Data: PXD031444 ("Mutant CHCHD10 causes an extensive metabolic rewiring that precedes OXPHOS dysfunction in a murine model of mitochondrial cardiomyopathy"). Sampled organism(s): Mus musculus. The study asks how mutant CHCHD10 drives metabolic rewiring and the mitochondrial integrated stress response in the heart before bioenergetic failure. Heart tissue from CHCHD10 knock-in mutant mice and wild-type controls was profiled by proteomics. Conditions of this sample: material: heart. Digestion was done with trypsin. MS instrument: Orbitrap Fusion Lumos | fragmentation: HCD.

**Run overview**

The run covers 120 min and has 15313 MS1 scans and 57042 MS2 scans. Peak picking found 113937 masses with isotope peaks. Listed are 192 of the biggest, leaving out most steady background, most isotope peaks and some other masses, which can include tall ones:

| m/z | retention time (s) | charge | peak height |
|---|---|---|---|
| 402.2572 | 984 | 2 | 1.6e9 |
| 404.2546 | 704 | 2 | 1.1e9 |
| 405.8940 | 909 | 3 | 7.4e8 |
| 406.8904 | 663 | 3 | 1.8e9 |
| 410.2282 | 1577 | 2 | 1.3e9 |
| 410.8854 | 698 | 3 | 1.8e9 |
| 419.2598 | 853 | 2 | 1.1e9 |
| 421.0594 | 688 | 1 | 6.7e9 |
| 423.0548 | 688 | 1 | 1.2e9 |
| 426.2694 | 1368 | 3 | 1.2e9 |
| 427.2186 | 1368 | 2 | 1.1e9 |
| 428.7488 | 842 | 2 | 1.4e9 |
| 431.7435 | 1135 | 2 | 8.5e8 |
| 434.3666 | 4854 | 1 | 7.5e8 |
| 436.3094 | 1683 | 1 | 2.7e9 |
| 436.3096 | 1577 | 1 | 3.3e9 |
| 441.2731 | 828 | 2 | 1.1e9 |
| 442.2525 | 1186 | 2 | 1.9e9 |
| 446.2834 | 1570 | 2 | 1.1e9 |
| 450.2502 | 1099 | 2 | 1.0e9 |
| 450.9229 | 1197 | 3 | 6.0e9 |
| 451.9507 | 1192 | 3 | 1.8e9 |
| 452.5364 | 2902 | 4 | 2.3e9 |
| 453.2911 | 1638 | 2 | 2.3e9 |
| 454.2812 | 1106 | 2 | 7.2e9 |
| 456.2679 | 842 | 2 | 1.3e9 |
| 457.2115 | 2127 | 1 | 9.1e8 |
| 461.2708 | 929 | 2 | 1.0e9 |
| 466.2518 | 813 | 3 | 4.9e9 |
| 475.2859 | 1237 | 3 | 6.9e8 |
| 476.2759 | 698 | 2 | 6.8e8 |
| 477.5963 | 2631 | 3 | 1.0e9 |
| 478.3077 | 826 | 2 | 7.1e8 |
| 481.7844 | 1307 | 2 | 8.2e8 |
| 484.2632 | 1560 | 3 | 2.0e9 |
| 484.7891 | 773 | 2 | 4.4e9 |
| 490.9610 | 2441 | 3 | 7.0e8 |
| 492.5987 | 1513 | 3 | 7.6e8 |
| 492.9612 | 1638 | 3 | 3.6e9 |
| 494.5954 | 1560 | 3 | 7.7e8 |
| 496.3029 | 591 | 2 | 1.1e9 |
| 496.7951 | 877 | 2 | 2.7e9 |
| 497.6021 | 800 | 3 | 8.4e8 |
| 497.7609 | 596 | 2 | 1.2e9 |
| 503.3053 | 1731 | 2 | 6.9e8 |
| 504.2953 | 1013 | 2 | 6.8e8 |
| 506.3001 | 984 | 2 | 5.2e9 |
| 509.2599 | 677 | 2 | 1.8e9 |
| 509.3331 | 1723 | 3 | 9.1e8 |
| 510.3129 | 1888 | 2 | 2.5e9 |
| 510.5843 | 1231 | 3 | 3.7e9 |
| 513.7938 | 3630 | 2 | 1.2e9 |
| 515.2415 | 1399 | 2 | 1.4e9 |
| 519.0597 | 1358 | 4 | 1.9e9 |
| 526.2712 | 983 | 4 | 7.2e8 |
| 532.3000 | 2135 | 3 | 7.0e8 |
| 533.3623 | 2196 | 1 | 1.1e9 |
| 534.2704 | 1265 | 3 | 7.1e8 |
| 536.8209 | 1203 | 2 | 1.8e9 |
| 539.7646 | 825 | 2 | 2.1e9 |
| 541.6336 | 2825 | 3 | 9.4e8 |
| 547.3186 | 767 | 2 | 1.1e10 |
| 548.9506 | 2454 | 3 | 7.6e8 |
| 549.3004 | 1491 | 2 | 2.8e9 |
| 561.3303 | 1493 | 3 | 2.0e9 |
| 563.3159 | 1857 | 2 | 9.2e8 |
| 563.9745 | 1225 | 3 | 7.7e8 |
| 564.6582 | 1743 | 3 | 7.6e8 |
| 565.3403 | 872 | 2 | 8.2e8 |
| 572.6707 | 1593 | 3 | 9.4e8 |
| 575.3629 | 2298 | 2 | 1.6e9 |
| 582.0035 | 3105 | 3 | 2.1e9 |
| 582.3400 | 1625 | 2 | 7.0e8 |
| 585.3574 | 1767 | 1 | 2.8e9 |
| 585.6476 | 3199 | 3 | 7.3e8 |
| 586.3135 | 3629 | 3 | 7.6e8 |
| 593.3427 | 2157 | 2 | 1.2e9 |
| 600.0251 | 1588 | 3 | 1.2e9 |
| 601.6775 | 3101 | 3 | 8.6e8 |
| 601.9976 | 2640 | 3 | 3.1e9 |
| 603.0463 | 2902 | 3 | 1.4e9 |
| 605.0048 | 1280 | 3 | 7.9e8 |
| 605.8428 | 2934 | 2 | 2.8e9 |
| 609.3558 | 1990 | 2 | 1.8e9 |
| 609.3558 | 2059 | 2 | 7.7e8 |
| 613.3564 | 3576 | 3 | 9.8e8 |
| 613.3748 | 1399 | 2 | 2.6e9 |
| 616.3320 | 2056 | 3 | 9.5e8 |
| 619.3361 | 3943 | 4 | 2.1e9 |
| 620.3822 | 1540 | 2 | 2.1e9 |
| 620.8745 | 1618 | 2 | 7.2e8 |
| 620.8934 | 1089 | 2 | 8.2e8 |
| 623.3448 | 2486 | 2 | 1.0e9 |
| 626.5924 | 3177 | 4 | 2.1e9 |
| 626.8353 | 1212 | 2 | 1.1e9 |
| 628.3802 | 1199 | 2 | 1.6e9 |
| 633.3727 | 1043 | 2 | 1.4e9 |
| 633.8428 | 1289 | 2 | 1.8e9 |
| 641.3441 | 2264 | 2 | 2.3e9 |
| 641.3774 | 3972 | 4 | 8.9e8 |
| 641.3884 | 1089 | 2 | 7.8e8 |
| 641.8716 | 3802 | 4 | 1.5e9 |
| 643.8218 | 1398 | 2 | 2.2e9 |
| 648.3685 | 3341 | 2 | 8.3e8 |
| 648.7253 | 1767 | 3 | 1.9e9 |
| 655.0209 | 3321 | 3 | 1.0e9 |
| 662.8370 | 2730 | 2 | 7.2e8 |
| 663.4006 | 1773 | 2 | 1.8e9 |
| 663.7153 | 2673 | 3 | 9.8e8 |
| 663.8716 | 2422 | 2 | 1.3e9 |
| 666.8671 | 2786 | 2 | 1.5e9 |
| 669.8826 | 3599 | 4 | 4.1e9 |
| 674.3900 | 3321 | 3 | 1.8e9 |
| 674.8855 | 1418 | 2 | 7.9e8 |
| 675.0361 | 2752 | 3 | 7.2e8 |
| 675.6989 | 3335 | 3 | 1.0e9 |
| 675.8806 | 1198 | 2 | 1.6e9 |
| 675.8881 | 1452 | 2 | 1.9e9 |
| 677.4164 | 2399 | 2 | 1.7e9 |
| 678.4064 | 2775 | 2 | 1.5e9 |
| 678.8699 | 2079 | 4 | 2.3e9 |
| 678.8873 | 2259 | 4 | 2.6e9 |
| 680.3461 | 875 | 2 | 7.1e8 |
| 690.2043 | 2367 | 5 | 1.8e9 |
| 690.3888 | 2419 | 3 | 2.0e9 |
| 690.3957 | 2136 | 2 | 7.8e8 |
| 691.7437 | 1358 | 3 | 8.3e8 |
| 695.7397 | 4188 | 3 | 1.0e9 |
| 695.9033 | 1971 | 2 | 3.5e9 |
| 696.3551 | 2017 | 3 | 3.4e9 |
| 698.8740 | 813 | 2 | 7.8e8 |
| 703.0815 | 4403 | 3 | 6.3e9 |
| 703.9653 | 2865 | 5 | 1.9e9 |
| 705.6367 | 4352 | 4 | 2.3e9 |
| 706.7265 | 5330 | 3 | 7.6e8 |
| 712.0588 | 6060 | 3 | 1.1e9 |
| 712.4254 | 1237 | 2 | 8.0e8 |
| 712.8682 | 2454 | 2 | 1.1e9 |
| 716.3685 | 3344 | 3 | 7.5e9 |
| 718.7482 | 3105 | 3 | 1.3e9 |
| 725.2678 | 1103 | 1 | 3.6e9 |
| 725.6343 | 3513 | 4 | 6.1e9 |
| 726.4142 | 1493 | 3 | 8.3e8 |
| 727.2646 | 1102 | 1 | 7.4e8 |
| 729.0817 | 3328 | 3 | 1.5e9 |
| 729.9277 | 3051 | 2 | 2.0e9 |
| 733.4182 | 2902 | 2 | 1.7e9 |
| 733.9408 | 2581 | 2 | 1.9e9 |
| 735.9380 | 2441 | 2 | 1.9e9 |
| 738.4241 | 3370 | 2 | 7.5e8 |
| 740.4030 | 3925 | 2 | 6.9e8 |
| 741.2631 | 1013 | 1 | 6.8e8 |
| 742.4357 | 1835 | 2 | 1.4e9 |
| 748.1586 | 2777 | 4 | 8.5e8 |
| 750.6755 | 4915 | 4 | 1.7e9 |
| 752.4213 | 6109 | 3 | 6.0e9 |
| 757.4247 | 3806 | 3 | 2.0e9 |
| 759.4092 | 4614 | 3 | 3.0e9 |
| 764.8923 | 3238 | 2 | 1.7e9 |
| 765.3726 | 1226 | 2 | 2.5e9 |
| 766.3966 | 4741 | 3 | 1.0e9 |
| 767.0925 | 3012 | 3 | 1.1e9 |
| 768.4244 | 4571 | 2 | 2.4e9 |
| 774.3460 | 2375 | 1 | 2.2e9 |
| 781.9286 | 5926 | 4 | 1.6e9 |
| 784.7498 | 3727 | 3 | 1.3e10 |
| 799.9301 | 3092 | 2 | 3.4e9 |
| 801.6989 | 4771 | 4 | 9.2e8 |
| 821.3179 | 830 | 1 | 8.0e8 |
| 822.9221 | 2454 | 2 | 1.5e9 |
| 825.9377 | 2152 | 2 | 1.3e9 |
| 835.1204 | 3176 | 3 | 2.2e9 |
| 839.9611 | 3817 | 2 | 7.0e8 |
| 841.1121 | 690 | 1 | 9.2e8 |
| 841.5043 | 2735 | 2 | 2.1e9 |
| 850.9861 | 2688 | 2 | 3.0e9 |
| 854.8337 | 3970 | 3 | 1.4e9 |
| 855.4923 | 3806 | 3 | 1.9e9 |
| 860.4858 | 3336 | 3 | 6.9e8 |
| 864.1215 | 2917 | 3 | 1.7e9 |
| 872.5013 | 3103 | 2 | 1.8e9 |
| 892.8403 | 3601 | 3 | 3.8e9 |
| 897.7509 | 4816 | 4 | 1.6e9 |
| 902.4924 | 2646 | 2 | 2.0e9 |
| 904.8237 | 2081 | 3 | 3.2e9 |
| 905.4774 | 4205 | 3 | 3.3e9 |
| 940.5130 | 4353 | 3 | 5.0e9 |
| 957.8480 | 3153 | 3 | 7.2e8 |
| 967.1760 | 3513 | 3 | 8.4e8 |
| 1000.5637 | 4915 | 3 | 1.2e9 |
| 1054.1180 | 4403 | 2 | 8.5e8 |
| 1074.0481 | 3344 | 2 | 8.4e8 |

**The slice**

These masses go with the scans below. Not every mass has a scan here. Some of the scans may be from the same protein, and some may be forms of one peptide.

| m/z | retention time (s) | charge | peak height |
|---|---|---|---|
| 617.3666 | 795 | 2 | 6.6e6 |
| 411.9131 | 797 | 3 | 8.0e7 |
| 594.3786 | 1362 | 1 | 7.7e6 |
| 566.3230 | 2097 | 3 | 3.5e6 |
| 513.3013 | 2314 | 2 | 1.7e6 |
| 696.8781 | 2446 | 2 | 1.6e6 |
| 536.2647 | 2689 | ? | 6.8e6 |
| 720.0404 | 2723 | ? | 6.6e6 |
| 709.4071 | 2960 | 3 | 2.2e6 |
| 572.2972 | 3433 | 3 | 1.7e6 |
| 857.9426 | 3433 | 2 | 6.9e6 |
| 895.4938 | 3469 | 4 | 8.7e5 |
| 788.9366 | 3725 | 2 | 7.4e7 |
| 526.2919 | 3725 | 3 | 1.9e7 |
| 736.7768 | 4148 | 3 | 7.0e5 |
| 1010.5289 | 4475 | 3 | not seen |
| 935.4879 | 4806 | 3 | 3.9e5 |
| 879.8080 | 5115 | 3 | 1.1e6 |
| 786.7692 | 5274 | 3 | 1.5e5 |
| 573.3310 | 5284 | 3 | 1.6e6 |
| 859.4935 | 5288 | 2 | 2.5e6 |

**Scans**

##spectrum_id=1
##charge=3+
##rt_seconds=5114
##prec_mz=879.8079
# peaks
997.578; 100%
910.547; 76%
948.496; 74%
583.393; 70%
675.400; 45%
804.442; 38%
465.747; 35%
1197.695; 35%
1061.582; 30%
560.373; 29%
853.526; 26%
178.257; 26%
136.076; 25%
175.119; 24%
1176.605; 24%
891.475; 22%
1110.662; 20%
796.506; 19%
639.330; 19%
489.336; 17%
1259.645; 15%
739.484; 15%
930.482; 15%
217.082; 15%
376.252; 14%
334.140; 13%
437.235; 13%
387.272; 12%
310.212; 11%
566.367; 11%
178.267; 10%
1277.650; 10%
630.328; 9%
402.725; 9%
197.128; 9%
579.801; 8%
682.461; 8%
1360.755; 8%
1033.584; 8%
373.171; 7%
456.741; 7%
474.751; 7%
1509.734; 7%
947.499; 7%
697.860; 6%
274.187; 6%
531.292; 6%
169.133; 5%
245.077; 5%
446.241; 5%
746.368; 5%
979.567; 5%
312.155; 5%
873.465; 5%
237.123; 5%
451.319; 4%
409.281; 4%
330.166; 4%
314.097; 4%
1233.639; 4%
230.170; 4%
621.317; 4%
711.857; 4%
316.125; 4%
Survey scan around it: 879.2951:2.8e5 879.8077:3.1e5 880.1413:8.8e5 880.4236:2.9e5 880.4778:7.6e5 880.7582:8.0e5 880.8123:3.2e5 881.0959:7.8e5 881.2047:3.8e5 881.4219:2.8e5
Possible peptides:
* [TMTpro]-ALADESGLDTYSLSGGGGVPVLVR (prob. 99%)
From: Alpha-N-acetylglucosaminidase (Naglu, O88325)
Annotated peaks:
997.58 → y11
910.55 → y10
948.50 → b7
583.39 → y5
675.40 → b4
804.44 → b5
1197.70 → y13
1061.58 → b8
560.37 → b3
853.53 → y9
136.08 → imm(Y)
175.12 → y1
1176.61 → b9
891.48 → b6
1110.66 → y12
796.51 → y8
489.34 → b2
1259.65 → b10-H2O
739.48 → y7
930.48 → b7-H2O
217.08 → int ES
376.25 → b1
387.27 → y3
310.21 → int PVL
566.37 → y5-NH3
1277.65 → b10
197.13 → int VP
682.46 → y6
1360.76 → y14
1033.58 → a8
373.17 → int SGLD
1509.73 → b12-H2O
274.19 → y2
169.13 → int VP-CO
245.08 → int DE
979.57 → y11-H2O
312.16 → int LDT-H2O
873.47 → b6-H2O
409.28 → int VPVL
330.17 → int LDT

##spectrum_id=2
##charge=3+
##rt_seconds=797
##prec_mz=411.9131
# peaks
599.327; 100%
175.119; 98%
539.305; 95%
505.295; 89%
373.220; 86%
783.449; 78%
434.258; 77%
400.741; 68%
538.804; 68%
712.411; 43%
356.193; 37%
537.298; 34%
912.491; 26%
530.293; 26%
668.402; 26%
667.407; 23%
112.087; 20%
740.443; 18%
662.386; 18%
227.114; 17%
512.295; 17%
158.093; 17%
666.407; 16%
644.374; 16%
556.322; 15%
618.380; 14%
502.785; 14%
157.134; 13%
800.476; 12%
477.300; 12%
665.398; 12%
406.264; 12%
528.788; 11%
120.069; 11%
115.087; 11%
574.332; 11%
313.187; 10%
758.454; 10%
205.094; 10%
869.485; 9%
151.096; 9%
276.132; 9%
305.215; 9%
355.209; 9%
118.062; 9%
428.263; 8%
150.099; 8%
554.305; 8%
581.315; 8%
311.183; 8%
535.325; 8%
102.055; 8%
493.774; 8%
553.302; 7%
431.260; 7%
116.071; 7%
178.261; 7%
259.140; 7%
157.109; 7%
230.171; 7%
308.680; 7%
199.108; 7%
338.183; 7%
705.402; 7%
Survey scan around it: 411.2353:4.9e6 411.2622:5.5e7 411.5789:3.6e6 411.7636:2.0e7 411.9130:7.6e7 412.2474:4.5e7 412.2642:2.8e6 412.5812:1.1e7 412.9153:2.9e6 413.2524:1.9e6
Possible peptides:
* [TMTpro]-EALSRPTR (prob. 99%)
From: Alpha-1-syntrophin (Snta1, Q61234)
Annotated peaks:
599.33 → y5-NH3
175.12 → y1
505.30 → b2
373.22 → y3
783.45 → y7-NH3
434.26 → b1
400.74 → y7^2
712.41 → y6-NH3
356.19 → y3-NH3
112.09 → imm(R-NH3)
512.30 → y4-NH3
158.09 → y1-NH3
618.38 → b3
800.48 → y7
477.30 → a2
406.26 → a1
305.22 → intact tag
355.21 → y3-H2O
428.26 → int ALSR
102.06 → imm(E)
431.26 → b5^2
259.14 → y2-NH3
157.11 → y1-H2O
308.68 → y5^2
199.11 → int PT

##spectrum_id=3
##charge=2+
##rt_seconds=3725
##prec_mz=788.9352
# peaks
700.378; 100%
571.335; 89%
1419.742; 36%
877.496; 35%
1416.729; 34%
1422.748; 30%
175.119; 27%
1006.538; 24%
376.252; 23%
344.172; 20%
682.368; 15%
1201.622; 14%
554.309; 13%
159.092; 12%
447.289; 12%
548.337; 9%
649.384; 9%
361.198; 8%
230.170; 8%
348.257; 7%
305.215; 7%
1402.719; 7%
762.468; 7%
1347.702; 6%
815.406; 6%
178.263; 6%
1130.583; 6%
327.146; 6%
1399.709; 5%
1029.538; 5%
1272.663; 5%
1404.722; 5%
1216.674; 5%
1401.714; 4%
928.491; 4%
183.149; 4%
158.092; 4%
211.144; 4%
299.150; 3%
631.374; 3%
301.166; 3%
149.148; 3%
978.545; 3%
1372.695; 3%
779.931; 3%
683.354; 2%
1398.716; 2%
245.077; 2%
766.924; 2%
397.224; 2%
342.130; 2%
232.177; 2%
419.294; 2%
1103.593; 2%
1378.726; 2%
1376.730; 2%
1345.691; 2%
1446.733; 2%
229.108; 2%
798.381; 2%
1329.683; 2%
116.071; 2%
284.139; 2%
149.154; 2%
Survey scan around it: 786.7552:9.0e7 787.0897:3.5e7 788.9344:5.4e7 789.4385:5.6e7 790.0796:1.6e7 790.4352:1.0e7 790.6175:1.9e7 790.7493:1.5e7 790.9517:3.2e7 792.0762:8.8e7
Possible peptides:
* [TMTpro]-AATTLDEPIWR (prob. 99%)
From: Synaptopodin 2-like protein (Synpo2l, Q8BWB1)
Annotated peaks:
700.38 → y5
571.34 → y4
877.50 → b6
175.12 → y1
1006.54 → b7
376.25 → b1
344.17 → y2-NH3
682.37 → y5-H2O
1201.62 → y10
554.31 → y4-NH3
159.09 → imm(W)
447.29 → b2
548.34 → b3
649.38 → b4
361.20 → y2
348.26 → a1
305.22 → intact tag
762.47 → b5
815.41 → y6
1130.58 → y9
1029.54 → y8
1216.67 → b9
928.49 → y7
183.15 → int PI-CO
158.09 → y1-NH3
211.14 → int PI
631.37 → b4-H2O
978.55 → a7
779.93 → prec-H2O^2
683.35 → y5-NH3
245.08 → int DE
397.22 → int PIW
342.13 → int DEP
419.29 → a2
1103.59 → b8
798.38 → y6-NH3

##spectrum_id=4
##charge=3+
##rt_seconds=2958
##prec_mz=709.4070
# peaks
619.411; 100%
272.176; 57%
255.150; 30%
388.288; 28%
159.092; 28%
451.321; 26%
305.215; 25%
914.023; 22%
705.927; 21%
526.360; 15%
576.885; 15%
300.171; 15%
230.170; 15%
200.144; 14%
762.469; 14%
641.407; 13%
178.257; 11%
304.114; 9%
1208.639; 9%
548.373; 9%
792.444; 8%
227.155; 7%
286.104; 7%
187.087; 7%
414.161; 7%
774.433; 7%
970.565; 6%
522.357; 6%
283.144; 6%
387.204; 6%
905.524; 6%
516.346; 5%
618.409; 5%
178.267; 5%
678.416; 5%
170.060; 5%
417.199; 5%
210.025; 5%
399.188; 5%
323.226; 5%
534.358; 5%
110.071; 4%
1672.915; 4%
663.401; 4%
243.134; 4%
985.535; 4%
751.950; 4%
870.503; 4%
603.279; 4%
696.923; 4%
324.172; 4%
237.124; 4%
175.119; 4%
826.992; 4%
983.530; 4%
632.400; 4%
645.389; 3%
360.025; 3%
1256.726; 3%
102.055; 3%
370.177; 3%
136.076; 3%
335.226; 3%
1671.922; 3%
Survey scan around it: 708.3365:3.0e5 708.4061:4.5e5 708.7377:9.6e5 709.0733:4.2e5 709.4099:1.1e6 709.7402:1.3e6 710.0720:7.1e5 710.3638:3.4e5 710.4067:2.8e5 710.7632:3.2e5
Possible peptides:
* WLSSEIEETK[TMTpro]PAK[TMTpro] (prob. 99%)
From: NADH dehydrogenase [ubiquinone] 1 alpha subcomplex subunit 9, mitochondrial (Ndufa9, Q9DC69)
Annotated peaks:
619.41 → y3
272.18 → a2
159.09 → imm(W)
451.32 → y1
305.22 → intact tag
914.02 → y11^2
705.93 → y7^2
526.36 → y4^2
576.89 → y5^2
300.17 → b2
762.47 → y8^2
641.41 → y6^2
304.11 → int SSE
792.44 → int EETK[TMTpro]
286.10 → int SSE-H2O
970.57 → y12^2
522.36 → y2
387.20 → b3
516.35 → int TK[TMTpro]-H2O
417.20 → int LSSE
534.36 → int TK[TMTpro]
663.40 → int ETK[TMTpro]
243.13 → int EI
870.50 → y10^2
603.28 → b5
696.92 → y7-H2O^2
826.99 → y9^2
632.40 → y6-H2O^2
645.39 → int ETK[TMTpro]-H2O
102.06 → imm(E)

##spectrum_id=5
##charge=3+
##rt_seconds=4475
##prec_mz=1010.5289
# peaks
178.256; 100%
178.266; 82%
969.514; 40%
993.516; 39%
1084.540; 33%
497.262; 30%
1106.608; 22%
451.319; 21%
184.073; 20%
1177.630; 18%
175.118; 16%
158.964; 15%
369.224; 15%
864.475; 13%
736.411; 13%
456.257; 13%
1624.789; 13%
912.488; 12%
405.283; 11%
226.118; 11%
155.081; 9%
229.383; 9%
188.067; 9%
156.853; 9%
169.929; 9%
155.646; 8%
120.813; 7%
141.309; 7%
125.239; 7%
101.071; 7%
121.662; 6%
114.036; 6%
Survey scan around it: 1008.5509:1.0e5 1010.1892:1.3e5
Possible peptides:
* [TMTpro]-VASSSQELAQVGPAAMLN[Deamidated]GQSLQSPPR via the M+1 peak (prob. 90%)
From: Synaptopodin 2-like protein (Synpo2l, Q8BWB1)
Annotated peaks:
969.51 → y9
993.52 → b7
1084.54 → y10
1106.61 → b8
1177.63 → b9
175.12 → y1
369.22 → y3
864.48 → b6
736.41 → b5
456.26 → y4
1624.79 → y16
912.49 → y8
226.12 → int GPA
101.07 → imm(Q)

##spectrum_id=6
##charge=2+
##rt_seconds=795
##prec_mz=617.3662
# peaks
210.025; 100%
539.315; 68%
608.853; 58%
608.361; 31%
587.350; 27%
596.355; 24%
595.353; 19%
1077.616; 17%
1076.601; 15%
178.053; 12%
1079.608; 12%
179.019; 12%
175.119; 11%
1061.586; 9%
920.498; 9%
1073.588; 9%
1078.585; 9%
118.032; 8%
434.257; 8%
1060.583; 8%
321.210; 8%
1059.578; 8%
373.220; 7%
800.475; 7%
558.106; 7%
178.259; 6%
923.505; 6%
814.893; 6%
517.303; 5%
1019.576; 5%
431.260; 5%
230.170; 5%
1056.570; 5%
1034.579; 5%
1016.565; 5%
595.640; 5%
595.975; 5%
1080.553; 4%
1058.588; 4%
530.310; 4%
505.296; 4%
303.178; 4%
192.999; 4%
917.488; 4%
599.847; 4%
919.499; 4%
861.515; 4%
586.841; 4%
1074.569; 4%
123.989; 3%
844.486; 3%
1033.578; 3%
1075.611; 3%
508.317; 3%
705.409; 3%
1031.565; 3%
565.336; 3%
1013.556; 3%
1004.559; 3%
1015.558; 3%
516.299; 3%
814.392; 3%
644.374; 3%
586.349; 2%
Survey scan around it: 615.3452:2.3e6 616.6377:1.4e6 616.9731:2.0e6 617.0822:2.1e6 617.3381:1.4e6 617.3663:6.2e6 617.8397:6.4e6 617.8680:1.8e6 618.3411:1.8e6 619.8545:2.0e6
The same neutral mass as scan 2, at another charge and at about the same time. Recurring here: that scan's b1, b2, b5^2, y1, y3 and y7.
Possible peptides:
* [TMTpro]-EALSRPTR (prob. 90%)
From: Alpha-1-syntrophin (Snta1, Q61234)
Annotated peaks:
608.85 → prec-NH3^2
608.36 → prec-H2O^2
175.12 → y1
434.26 → b1
373.22 → y3
800.48 → y7
431.26 → b5^2
530.31 → b7^2
505.30 → b2
861.52 → b5
844.49 → b5-NH3
705.41 → b4

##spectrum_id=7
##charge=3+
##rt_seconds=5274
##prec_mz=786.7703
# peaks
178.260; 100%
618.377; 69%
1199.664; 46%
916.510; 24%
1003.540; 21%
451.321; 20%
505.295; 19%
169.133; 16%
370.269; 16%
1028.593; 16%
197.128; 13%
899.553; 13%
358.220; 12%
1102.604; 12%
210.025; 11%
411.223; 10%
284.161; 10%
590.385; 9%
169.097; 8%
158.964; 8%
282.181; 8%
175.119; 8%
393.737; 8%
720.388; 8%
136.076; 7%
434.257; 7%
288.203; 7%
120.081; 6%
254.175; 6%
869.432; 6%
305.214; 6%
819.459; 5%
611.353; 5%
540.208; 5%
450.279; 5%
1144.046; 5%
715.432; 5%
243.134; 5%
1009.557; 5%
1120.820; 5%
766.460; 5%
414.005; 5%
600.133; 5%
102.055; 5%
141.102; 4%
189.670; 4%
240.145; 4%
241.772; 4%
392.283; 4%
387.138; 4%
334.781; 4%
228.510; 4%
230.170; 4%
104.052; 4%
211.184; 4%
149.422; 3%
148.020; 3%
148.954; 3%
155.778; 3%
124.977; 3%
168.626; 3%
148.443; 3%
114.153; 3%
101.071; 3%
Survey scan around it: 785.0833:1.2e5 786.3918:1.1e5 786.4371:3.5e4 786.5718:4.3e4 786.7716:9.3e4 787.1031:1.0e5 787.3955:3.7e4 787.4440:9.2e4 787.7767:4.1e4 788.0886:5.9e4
Possible peptides:
* [TMTpro]-EALPALEMPVSPVTTTEIR (prob. 99%)
From: Twinkle mtDNA helicase (Twnk, Q8CIW5)
Annotated peaks:
618.38 → b3
1199.66 → y11
916.51 → y8
1003.54 → y9
505.30 → b2
169.13 → int PV-CO
1028.59 → b7
197.13 → int PV
899.55 → b6
1102.60 → y10
411.22 → int PALE
284.16 → int PVS
590.39 → a3
169.10 → int PA
282.18 → int ALP
175.12 → y1
720.39 → y6
434.26 → b1
288.20 → y2
305.21 → intact tag
819.46 → y7
715.43 → b4
243.13 → int LE
102.06 → imm(E)
141.10 → int PA-CO
104.05 → imm(M)

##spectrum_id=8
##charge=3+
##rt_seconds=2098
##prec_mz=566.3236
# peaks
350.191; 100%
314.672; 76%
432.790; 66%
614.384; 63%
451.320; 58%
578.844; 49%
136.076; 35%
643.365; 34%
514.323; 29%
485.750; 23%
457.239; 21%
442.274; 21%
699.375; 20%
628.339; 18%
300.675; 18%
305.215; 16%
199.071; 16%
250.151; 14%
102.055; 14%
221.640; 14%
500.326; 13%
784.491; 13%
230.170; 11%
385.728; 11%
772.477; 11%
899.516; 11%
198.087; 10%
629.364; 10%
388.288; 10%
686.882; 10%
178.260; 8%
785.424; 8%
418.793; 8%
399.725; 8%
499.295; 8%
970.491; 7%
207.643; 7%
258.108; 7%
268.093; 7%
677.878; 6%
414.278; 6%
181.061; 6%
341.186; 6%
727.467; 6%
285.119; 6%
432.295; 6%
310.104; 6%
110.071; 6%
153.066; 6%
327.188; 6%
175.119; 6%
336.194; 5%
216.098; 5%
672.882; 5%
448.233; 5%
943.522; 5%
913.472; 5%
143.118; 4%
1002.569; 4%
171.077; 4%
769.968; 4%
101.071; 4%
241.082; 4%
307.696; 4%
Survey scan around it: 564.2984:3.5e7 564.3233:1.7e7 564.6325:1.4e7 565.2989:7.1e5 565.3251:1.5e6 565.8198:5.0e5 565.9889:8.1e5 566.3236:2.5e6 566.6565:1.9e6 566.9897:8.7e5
Possible peptides:
* [TMTpro]-HGEAVDGLYK[TMTpro] (prob. 99%)
From: Dihydroorotate dehydrogenase (quinone), mitochondrial (Dhodh, O35435)
Annotated peaks:
350.19 → b4^2
314.67 → b3^2
614.38 → y2
451.32 → y1
136.08 → imm(Y)
485.75 → b7^2
457.24 → b6^2
442.27 → b1
699.38 → b4
628.34 → b3
305.22 → intact tag
250.15 → b2^2
102.06 → imm(E)
221.64 → b1^2
784.49 → y4
899.52 → y5
399.73 → b5^2
499.30 → b2
970.49 → b7
258.11 → int GEA
414.28 → a1
341.19 → b4-H2O^2
727.47 → y3
110.07 → imm(H)
448.23 → b6-H2O^2
913.47 → b6
307.70 → y2^2

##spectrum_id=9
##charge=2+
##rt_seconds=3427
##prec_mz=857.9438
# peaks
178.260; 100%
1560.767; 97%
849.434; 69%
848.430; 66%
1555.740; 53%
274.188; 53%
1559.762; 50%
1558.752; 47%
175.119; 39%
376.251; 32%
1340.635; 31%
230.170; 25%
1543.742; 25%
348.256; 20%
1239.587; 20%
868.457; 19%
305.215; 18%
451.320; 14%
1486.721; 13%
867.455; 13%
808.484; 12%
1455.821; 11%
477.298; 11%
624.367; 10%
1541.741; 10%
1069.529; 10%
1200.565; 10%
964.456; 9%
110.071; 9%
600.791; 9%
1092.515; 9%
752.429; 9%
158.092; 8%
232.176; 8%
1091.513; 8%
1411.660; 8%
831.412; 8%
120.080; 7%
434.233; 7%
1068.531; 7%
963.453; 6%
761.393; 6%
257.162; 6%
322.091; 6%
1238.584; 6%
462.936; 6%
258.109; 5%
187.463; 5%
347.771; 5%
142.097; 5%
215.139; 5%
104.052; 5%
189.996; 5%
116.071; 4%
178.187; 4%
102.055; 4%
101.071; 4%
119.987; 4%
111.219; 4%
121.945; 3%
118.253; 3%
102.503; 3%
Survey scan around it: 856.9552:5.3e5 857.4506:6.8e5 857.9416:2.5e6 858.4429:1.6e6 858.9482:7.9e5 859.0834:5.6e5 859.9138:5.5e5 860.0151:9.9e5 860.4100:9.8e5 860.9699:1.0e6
Possible peptides:
* [TMTpro]-ATFQDSNMLEVR (prob. 99%)
From: Dihydroorotate dehydrogenase (quinone), mitochondrial (Dhodh, O35435)
Annotated peaks:
849.43 → prec-NH3^2
848.43 → y7
274.19 → y2
175.12 → y1
376.25 → b1
348.26 → a1
305.22 → intact tag
867.46 → b5
477.30 → b2
624.37 → b3
1092.52 → y9 13C
752.43 → b4
158.09 → y1-NH3
1091.51 → y9
831.41 → y7-NH3
120.08 → imm(F)
1068.53 → b7
963.45 → y8
761.39 → y6
257.16 → y2-NH3
1238.58 → y10
104.05 → imm(M)
102.06 → imm(E)
101.07 → imm(Q)

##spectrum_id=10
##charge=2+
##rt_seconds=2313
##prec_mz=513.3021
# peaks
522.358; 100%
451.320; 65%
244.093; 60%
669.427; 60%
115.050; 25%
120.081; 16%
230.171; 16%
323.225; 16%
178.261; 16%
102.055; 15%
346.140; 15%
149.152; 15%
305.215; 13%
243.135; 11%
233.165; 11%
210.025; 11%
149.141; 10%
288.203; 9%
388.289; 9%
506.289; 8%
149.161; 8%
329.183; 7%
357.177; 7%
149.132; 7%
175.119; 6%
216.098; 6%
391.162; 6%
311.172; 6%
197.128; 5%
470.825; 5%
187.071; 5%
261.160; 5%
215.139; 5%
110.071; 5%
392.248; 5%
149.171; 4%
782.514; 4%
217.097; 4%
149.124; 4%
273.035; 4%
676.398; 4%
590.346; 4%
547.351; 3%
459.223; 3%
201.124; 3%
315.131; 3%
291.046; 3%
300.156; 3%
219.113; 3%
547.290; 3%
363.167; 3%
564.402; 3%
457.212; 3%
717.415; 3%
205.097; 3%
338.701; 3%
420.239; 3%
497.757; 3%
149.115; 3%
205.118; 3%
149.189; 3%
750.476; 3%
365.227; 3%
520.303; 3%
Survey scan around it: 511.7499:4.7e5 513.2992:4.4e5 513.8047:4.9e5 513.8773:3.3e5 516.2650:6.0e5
Possible peptides:
* GGELFAK[TMTpro] (prob. 95%)
From: Synaptopodin 2-like protein (Synpo2l, Q8BWB1)
Annotated peaks:
522.36 → y2
451.32 → y1
244.09 → b3
669.43 → y3
115.05 → b2
120.08 → imm(F)
102.06 → imm(E)
305.22 → intact tag
243.14 → int EL
233.17 → int LF-CO
329.18 → a4
357.18 → b4
216.10 → a3
187.07 → int GE
261.16 → int LF
215.14 → int EL-CO
782.51 → y4
300.16 → int GEL
219.11 → int FA

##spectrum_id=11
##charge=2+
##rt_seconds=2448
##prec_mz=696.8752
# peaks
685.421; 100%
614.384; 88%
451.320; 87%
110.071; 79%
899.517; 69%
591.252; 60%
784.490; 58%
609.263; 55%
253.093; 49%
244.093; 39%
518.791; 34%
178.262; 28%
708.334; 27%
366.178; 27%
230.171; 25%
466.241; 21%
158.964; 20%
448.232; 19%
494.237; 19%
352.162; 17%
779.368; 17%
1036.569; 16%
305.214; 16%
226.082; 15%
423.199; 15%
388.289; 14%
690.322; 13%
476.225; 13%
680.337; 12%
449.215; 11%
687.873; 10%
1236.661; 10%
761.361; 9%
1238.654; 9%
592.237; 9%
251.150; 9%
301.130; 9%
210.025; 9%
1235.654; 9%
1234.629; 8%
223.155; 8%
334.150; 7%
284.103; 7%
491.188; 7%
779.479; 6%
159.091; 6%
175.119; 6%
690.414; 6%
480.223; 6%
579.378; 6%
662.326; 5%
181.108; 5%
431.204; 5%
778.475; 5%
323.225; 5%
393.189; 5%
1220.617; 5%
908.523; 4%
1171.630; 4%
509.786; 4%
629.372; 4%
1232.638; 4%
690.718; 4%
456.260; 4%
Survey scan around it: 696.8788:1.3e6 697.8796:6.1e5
Possible peptides:
* HGEAVDGLYK[TMTpro] (prob. 40%)
* something else (prob. 60%)
From: Dihydroorotate dehydrogenase (quinone), mitochondrial (Dhodh, O35435), if the peptide is right
Annotated peaks:
614.38 → y2
451.32 → y1
110.07 → imm(H)
899.52 → y5
591.25 → b6-H2O
784.49 → y4
609.26 → b6
466.24 → a5
494.24 → b5
779.37 → b8
305.21 → intact tag
476.23 → b5-H2O
687.87 → prec-H2O^2
761.36 → b8-H2O
1238.65 → y9-NH3

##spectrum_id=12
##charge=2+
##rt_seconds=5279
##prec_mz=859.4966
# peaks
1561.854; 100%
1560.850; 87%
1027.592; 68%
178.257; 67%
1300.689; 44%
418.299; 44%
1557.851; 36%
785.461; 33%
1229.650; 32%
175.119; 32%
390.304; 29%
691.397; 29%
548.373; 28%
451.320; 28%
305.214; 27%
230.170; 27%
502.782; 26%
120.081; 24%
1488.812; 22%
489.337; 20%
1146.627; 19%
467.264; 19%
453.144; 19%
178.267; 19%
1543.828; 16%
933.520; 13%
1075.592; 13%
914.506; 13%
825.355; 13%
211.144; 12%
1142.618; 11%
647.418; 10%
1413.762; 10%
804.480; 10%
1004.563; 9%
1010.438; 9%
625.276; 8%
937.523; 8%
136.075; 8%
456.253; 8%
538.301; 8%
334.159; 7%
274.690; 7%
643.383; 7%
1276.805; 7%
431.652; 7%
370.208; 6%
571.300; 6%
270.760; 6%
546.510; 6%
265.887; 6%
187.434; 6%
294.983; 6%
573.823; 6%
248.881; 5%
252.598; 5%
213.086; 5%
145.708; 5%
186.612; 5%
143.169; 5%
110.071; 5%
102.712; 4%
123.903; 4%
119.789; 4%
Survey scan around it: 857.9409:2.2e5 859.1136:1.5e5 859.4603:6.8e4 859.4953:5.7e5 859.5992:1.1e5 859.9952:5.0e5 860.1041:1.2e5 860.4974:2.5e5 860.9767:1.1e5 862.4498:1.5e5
Possible peptides:
* [TMTpro]-LASDIEAAAVQAVR (prob. 99%)
From: GDH/6PGL endoplasmic bifunctional protein (H6pd, Q8CFX1)
Annotated peaks:
1027.59 → y10
1300.69 → y13
418.30 → b1
785.46 → y8
1229.65 → y12
175.12 → y1
390.30 → a1
691.40 → b4
548.37 → a3
305.21 → intact tag
489.34 → b2
1146.63 → b9
933.52 → b6
1075.59 → b8
914.51 → y9
1142.62 → y11
804.48 → b5
1004.56 → b7
456.25 → y4-NH3
643.38 → y6
370.21 → int AAVQ

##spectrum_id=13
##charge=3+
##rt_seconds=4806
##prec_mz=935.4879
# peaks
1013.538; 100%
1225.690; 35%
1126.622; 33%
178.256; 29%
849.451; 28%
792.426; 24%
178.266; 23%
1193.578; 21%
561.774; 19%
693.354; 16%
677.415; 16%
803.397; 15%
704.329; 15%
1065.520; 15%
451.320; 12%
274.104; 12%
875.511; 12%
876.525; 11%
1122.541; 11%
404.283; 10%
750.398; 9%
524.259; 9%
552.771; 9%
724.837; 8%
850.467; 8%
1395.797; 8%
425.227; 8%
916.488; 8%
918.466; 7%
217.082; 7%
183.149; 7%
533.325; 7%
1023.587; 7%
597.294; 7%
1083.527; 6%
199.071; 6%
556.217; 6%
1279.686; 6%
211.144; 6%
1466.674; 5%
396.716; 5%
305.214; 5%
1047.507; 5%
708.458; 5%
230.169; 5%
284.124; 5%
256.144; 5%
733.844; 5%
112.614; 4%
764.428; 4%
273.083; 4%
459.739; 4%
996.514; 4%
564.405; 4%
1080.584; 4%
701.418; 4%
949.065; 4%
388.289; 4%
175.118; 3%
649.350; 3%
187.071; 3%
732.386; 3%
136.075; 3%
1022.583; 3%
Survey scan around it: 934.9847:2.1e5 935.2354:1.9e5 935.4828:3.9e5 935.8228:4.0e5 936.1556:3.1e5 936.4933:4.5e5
Possible peptides:
* [TMTpro]-VEC[Carbamidomethyl]VGSEGASEGIVLPLVSSNSGPR (prob. 99%)
From: Intercellular adhesion molecule 5 (Icam5, Q60625)
Annotated peaks:
1013.54 → y10
1225.69 → y12
1126.62 → y11
849.45 → b5
792.43 → b4
1193.58 → b9
693.35 → b3
803.40 → y8
704.33 → y7
1065.52 → b7
274.10 → int GSE
1122.54 → b8
404.28 → b1
1395.80 → y14
916.49 → y9
918.47 → b6-H2O
217.08 → int SE
183.15 → int LP-CO
533.33 → b2
199.07 → int SE-H2O
211.14 → int LP
1466.67 → b12
305.21 → intact tag
1047.51 → b7-H2O
764.43 → a4
996.51 → y10-NH3
175.12 → y1
187.07 → int EG

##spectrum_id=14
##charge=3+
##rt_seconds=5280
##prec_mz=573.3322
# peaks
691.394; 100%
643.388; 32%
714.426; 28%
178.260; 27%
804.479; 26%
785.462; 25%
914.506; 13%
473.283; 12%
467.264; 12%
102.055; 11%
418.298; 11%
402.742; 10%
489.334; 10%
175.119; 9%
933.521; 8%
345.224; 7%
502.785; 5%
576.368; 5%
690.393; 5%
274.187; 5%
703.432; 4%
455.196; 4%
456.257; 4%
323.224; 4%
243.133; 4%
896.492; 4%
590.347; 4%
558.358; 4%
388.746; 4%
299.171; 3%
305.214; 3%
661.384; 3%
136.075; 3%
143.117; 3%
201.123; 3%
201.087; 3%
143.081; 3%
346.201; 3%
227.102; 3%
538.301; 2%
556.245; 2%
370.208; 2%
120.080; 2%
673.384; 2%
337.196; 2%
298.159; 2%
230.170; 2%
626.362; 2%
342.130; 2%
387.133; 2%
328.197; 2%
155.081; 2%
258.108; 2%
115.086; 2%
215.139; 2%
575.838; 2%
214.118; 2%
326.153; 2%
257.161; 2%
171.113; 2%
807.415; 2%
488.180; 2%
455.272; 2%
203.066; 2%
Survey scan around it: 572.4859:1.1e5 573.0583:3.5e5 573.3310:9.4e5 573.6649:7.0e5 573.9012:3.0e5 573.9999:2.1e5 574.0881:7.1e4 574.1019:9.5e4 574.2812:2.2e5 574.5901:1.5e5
The same neutral mass as scan 12, at another charge and at about the same time. The peaks in common include that scan's b2, b4, b5, b6, y1, y6, y8 and y9.
Possible peptides:
* [TMTpro]-LASDIEAAAVQAVR (prob. 99%)
From: GDH/6PGL endoplasmic bifunctional protein (H6pd, Q8CFX1)
Annotated peaks:
691.39 → b4
643.39 → y6
714.43 → y7
804.48 → b5
785.46 → y8
914.51 → y9
473.28 → y4
102.06 → imm(E)
418.30 → b1
489.33 → b2
175.12 → y1
933.52 → b6
345.22 → y3
576.37 → b3
274.19 → y2
456.26 → y4-NH3
243.13 → int IE
896.49 → y9-H2O
558.36 → b3-H2O
299.17 → int AVQ
305.21 → intact tag
143.12 → int AV-CO
201.09 → int EA
143.08 → int AA
370.21 → int AAVQ
673.38 → b4-H2O
626.36 → y6-NH3
328.20 → y3-NH3
115.09 → int AA-CO
215.14 → int IE-CO
214.12 → int AAA
257.16 → y2-NH3
171.11 → int AV
455.27 → y4-H2O
203.07 → int SD

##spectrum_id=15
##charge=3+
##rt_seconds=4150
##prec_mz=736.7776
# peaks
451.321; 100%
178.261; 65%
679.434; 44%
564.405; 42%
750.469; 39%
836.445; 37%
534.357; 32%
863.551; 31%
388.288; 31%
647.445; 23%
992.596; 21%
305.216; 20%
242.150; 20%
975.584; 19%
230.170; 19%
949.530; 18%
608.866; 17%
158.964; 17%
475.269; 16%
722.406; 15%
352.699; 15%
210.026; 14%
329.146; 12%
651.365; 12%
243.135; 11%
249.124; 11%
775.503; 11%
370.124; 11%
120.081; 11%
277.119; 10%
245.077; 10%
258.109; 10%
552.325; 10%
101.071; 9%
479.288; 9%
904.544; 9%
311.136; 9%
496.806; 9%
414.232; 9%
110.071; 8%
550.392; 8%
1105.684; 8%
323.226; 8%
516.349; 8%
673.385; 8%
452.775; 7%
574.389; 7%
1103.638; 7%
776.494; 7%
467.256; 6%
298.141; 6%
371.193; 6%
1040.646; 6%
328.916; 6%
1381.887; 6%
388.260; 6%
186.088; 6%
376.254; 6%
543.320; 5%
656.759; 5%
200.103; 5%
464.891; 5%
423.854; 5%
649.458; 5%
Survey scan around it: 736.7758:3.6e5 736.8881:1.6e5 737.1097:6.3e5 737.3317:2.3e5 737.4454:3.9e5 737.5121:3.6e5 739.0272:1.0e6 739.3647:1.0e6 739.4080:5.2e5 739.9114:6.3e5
Possible peptides:
* TK[TMTpro]LQEAQLELADIK[TMTpro] (prob. 99%)
From: Protein phosphatase 1 regulatory subunit 12B (Ppp1r12b, Q8BG95)
Annotated peaks:
451.32 → y1
679.43 → y3
564.41 → y2
750.47 → y4
534.36 → b2
863.55 → y5
647.45 → b3
992.60 → y6
305.22 → intact tag
242.15 → int LQ
975.58 → b6
608.87 → b8^2
329.15 → int QEA
243.14 → int LE
775.50 → b4
258.11 → int QE
552.33 → b7^2
101.07 → imm(Q)
479.29 → b6-H2O^2
904.54 → b5
311.14 → int QEA-H2O
496.81 → y6^2
1105.68 → y7
516.35 → b2-H2O
673.39 → b9^2
452.78 → b5^2
1103.64 → b7
371.19 → int LQE
388.26 → b4^2
543.32 → b7-H2O^2
200.10 → int AQ

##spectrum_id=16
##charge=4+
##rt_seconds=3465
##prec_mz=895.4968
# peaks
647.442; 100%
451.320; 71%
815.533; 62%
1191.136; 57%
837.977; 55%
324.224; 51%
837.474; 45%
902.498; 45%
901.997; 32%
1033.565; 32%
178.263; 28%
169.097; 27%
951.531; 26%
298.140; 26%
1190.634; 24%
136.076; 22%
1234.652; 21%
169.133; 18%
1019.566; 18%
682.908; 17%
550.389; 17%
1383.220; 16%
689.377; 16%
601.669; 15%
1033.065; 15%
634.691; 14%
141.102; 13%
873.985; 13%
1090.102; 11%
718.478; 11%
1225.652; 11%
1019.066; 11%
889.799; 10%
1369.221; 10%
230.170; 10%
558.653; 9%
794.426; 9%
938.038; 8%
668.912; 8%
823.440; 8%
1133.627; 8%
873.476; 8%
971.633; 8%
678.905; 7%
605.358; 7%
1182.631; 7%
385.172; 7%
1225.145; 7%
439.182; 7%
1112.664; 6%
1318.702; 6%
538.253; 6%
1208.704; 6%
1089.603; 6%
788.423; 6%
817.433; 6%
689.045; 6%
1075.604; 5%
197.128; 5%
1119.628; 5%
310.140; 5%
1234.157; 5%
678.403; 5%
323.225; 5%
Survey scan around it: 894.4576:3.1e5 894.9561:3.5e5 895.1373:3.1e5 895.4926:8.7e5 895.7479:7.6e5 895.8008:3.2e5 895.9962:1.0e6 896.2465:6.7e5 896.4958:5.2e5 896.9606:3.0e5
Possible peptides:
* [TMTpro]-RGPARPSLPGAPPDEVYLSDSPAEPAPVK[TMTpro] (prob. 99%)
From: Synaptopodin 2-like protein (Synpo2l, Q8BWB1)
Annotated peaks:
647.44 → y3
451.32 → y1
815.53 → y5
1191.14 → b20^2 13C
837.98 → b14^2 13C
324.22 → y3^2
837.47 → b14^2
902.50 → b15^2 13C
902.00 → b15^2
1033.57 → b17^2 13C
169.10 → int PA
951.53 → b16^2
298.14 → int PAE
1190.63 → b20^2
136.08 → imm(Y)
169.13 → int PV-CO
682.91 → b11^2
550.39 → y2
601.67 → b15^3
1033.07 → b17^2
634.69 → b16^3
141.10 → int PA-CO
1090.10 → b18^2 13C
718.48 → y4
1225.65 → b21-H2O^2 13C
1369.22 → y24^2
558.65 → b14^3
385.17 → int SPAE
1225.15 → b21-H2O^2
439.18 → int PPDE
1112.66 → y8
538.25 → int PPDEV
1089.60 → b18^2
689.05 → b17^3
197.13 → int PV
310.14 → int PPD
1234.16 → b21^2

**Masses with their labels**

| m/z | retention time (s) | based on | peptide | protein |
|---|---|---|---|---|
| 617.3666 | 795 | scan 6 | [TMTpro]-EALSRPTR | Snta1 |
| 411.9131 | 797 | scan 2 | [TMTpro]-EALSRPTR | Snta1 |
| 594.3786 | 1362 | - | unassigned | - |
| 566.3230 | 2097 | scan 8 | [TMTpro]-HGEAVDGLYK[TMTpro] | Dhodh |
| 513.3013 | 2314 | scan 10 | GGELFAK[TMTpro] | Synpo2l |
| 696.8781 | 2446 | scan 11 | HGEAVDGLYK[TMTpro] (only a guess) | Dhodh, if the peptide is right |
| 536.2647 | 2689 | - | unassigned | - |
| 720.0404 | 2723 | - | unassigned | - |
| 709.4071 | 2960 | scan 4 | WLSSEIEETK[TMTpro]PAK[TMTpro] | Ndufa9 |
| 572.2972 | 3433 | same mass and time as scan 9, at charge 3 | [TMTpro]-ATFQDSNMLEVR | Dhodh |
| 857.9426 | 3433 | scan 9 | [TMTpro]-ATFQDSNMLEVR | Dhodh |
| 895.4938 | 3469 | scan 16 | [TMTpro]-RGPARPSLPGAPPDEVYLSDSPAEPAPVK[TMTpro] | Synpo2l |
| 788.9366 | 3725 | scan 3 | [TMTpro]-AATTLDEPIWR | Synpo2l |
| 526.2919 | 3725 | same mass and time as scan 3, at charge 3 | [TMTpro]-AATTLDEPIWR | Synpo2l |
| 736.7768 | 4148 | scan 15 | TK[TMTpro]LQEAQLELADIK[TMTpro] | Ppp1r12b |
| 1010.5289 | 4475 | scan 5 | [TMTpro]-VASSSQELAQVGPAAMLN[Deamidated]GQSLQSPPR via the M+1 peak | Synpo2l |
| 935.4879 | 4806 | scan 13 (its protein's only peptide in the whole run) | [TMTpro]-VEC[Carbamidomethyl]VGSEGASEGIVLPLVSSNSGPR | Icam5 (rests on one peptide) |
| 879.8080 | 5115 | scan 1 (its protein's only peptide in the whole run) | [TMTpro]-ALADESGLDTYSLSGGGGVPVLVR | Naglu (rests on one peptide) |
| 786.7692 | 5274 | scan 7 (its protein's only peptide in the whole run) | [TMTpro]-EALPALEMPVSPVTTTEIR | Twnk (rests on one peptide) |
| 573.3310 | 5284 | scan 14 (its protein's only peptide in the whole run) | [TMTpro]-LASDIEAAAVQAVR | H6pd (rests on one peptide) |
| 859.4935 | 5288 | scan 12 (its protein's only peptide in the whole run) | [TMTpro]-LASDIEAAAVQAVR | H6pd (rests on one peptide) |

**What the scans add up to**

- Scans 3, 5, 10 and 16: 4 peptides of Synaptopodin 2-like protein (Synpo2l, Q8BWB1). These scans cover residues 157-185, 395-421, 755-761 and 910-920 of its 975 residues.
- Scans 8 and 9: 2 peptides of Dihydroorotate dehydrogenase (quinone), mitochondrial (Dhodh, O35435). These scans cover residues 70-81 and 100-109 of its 395 residues. Scan 11 may belong here too.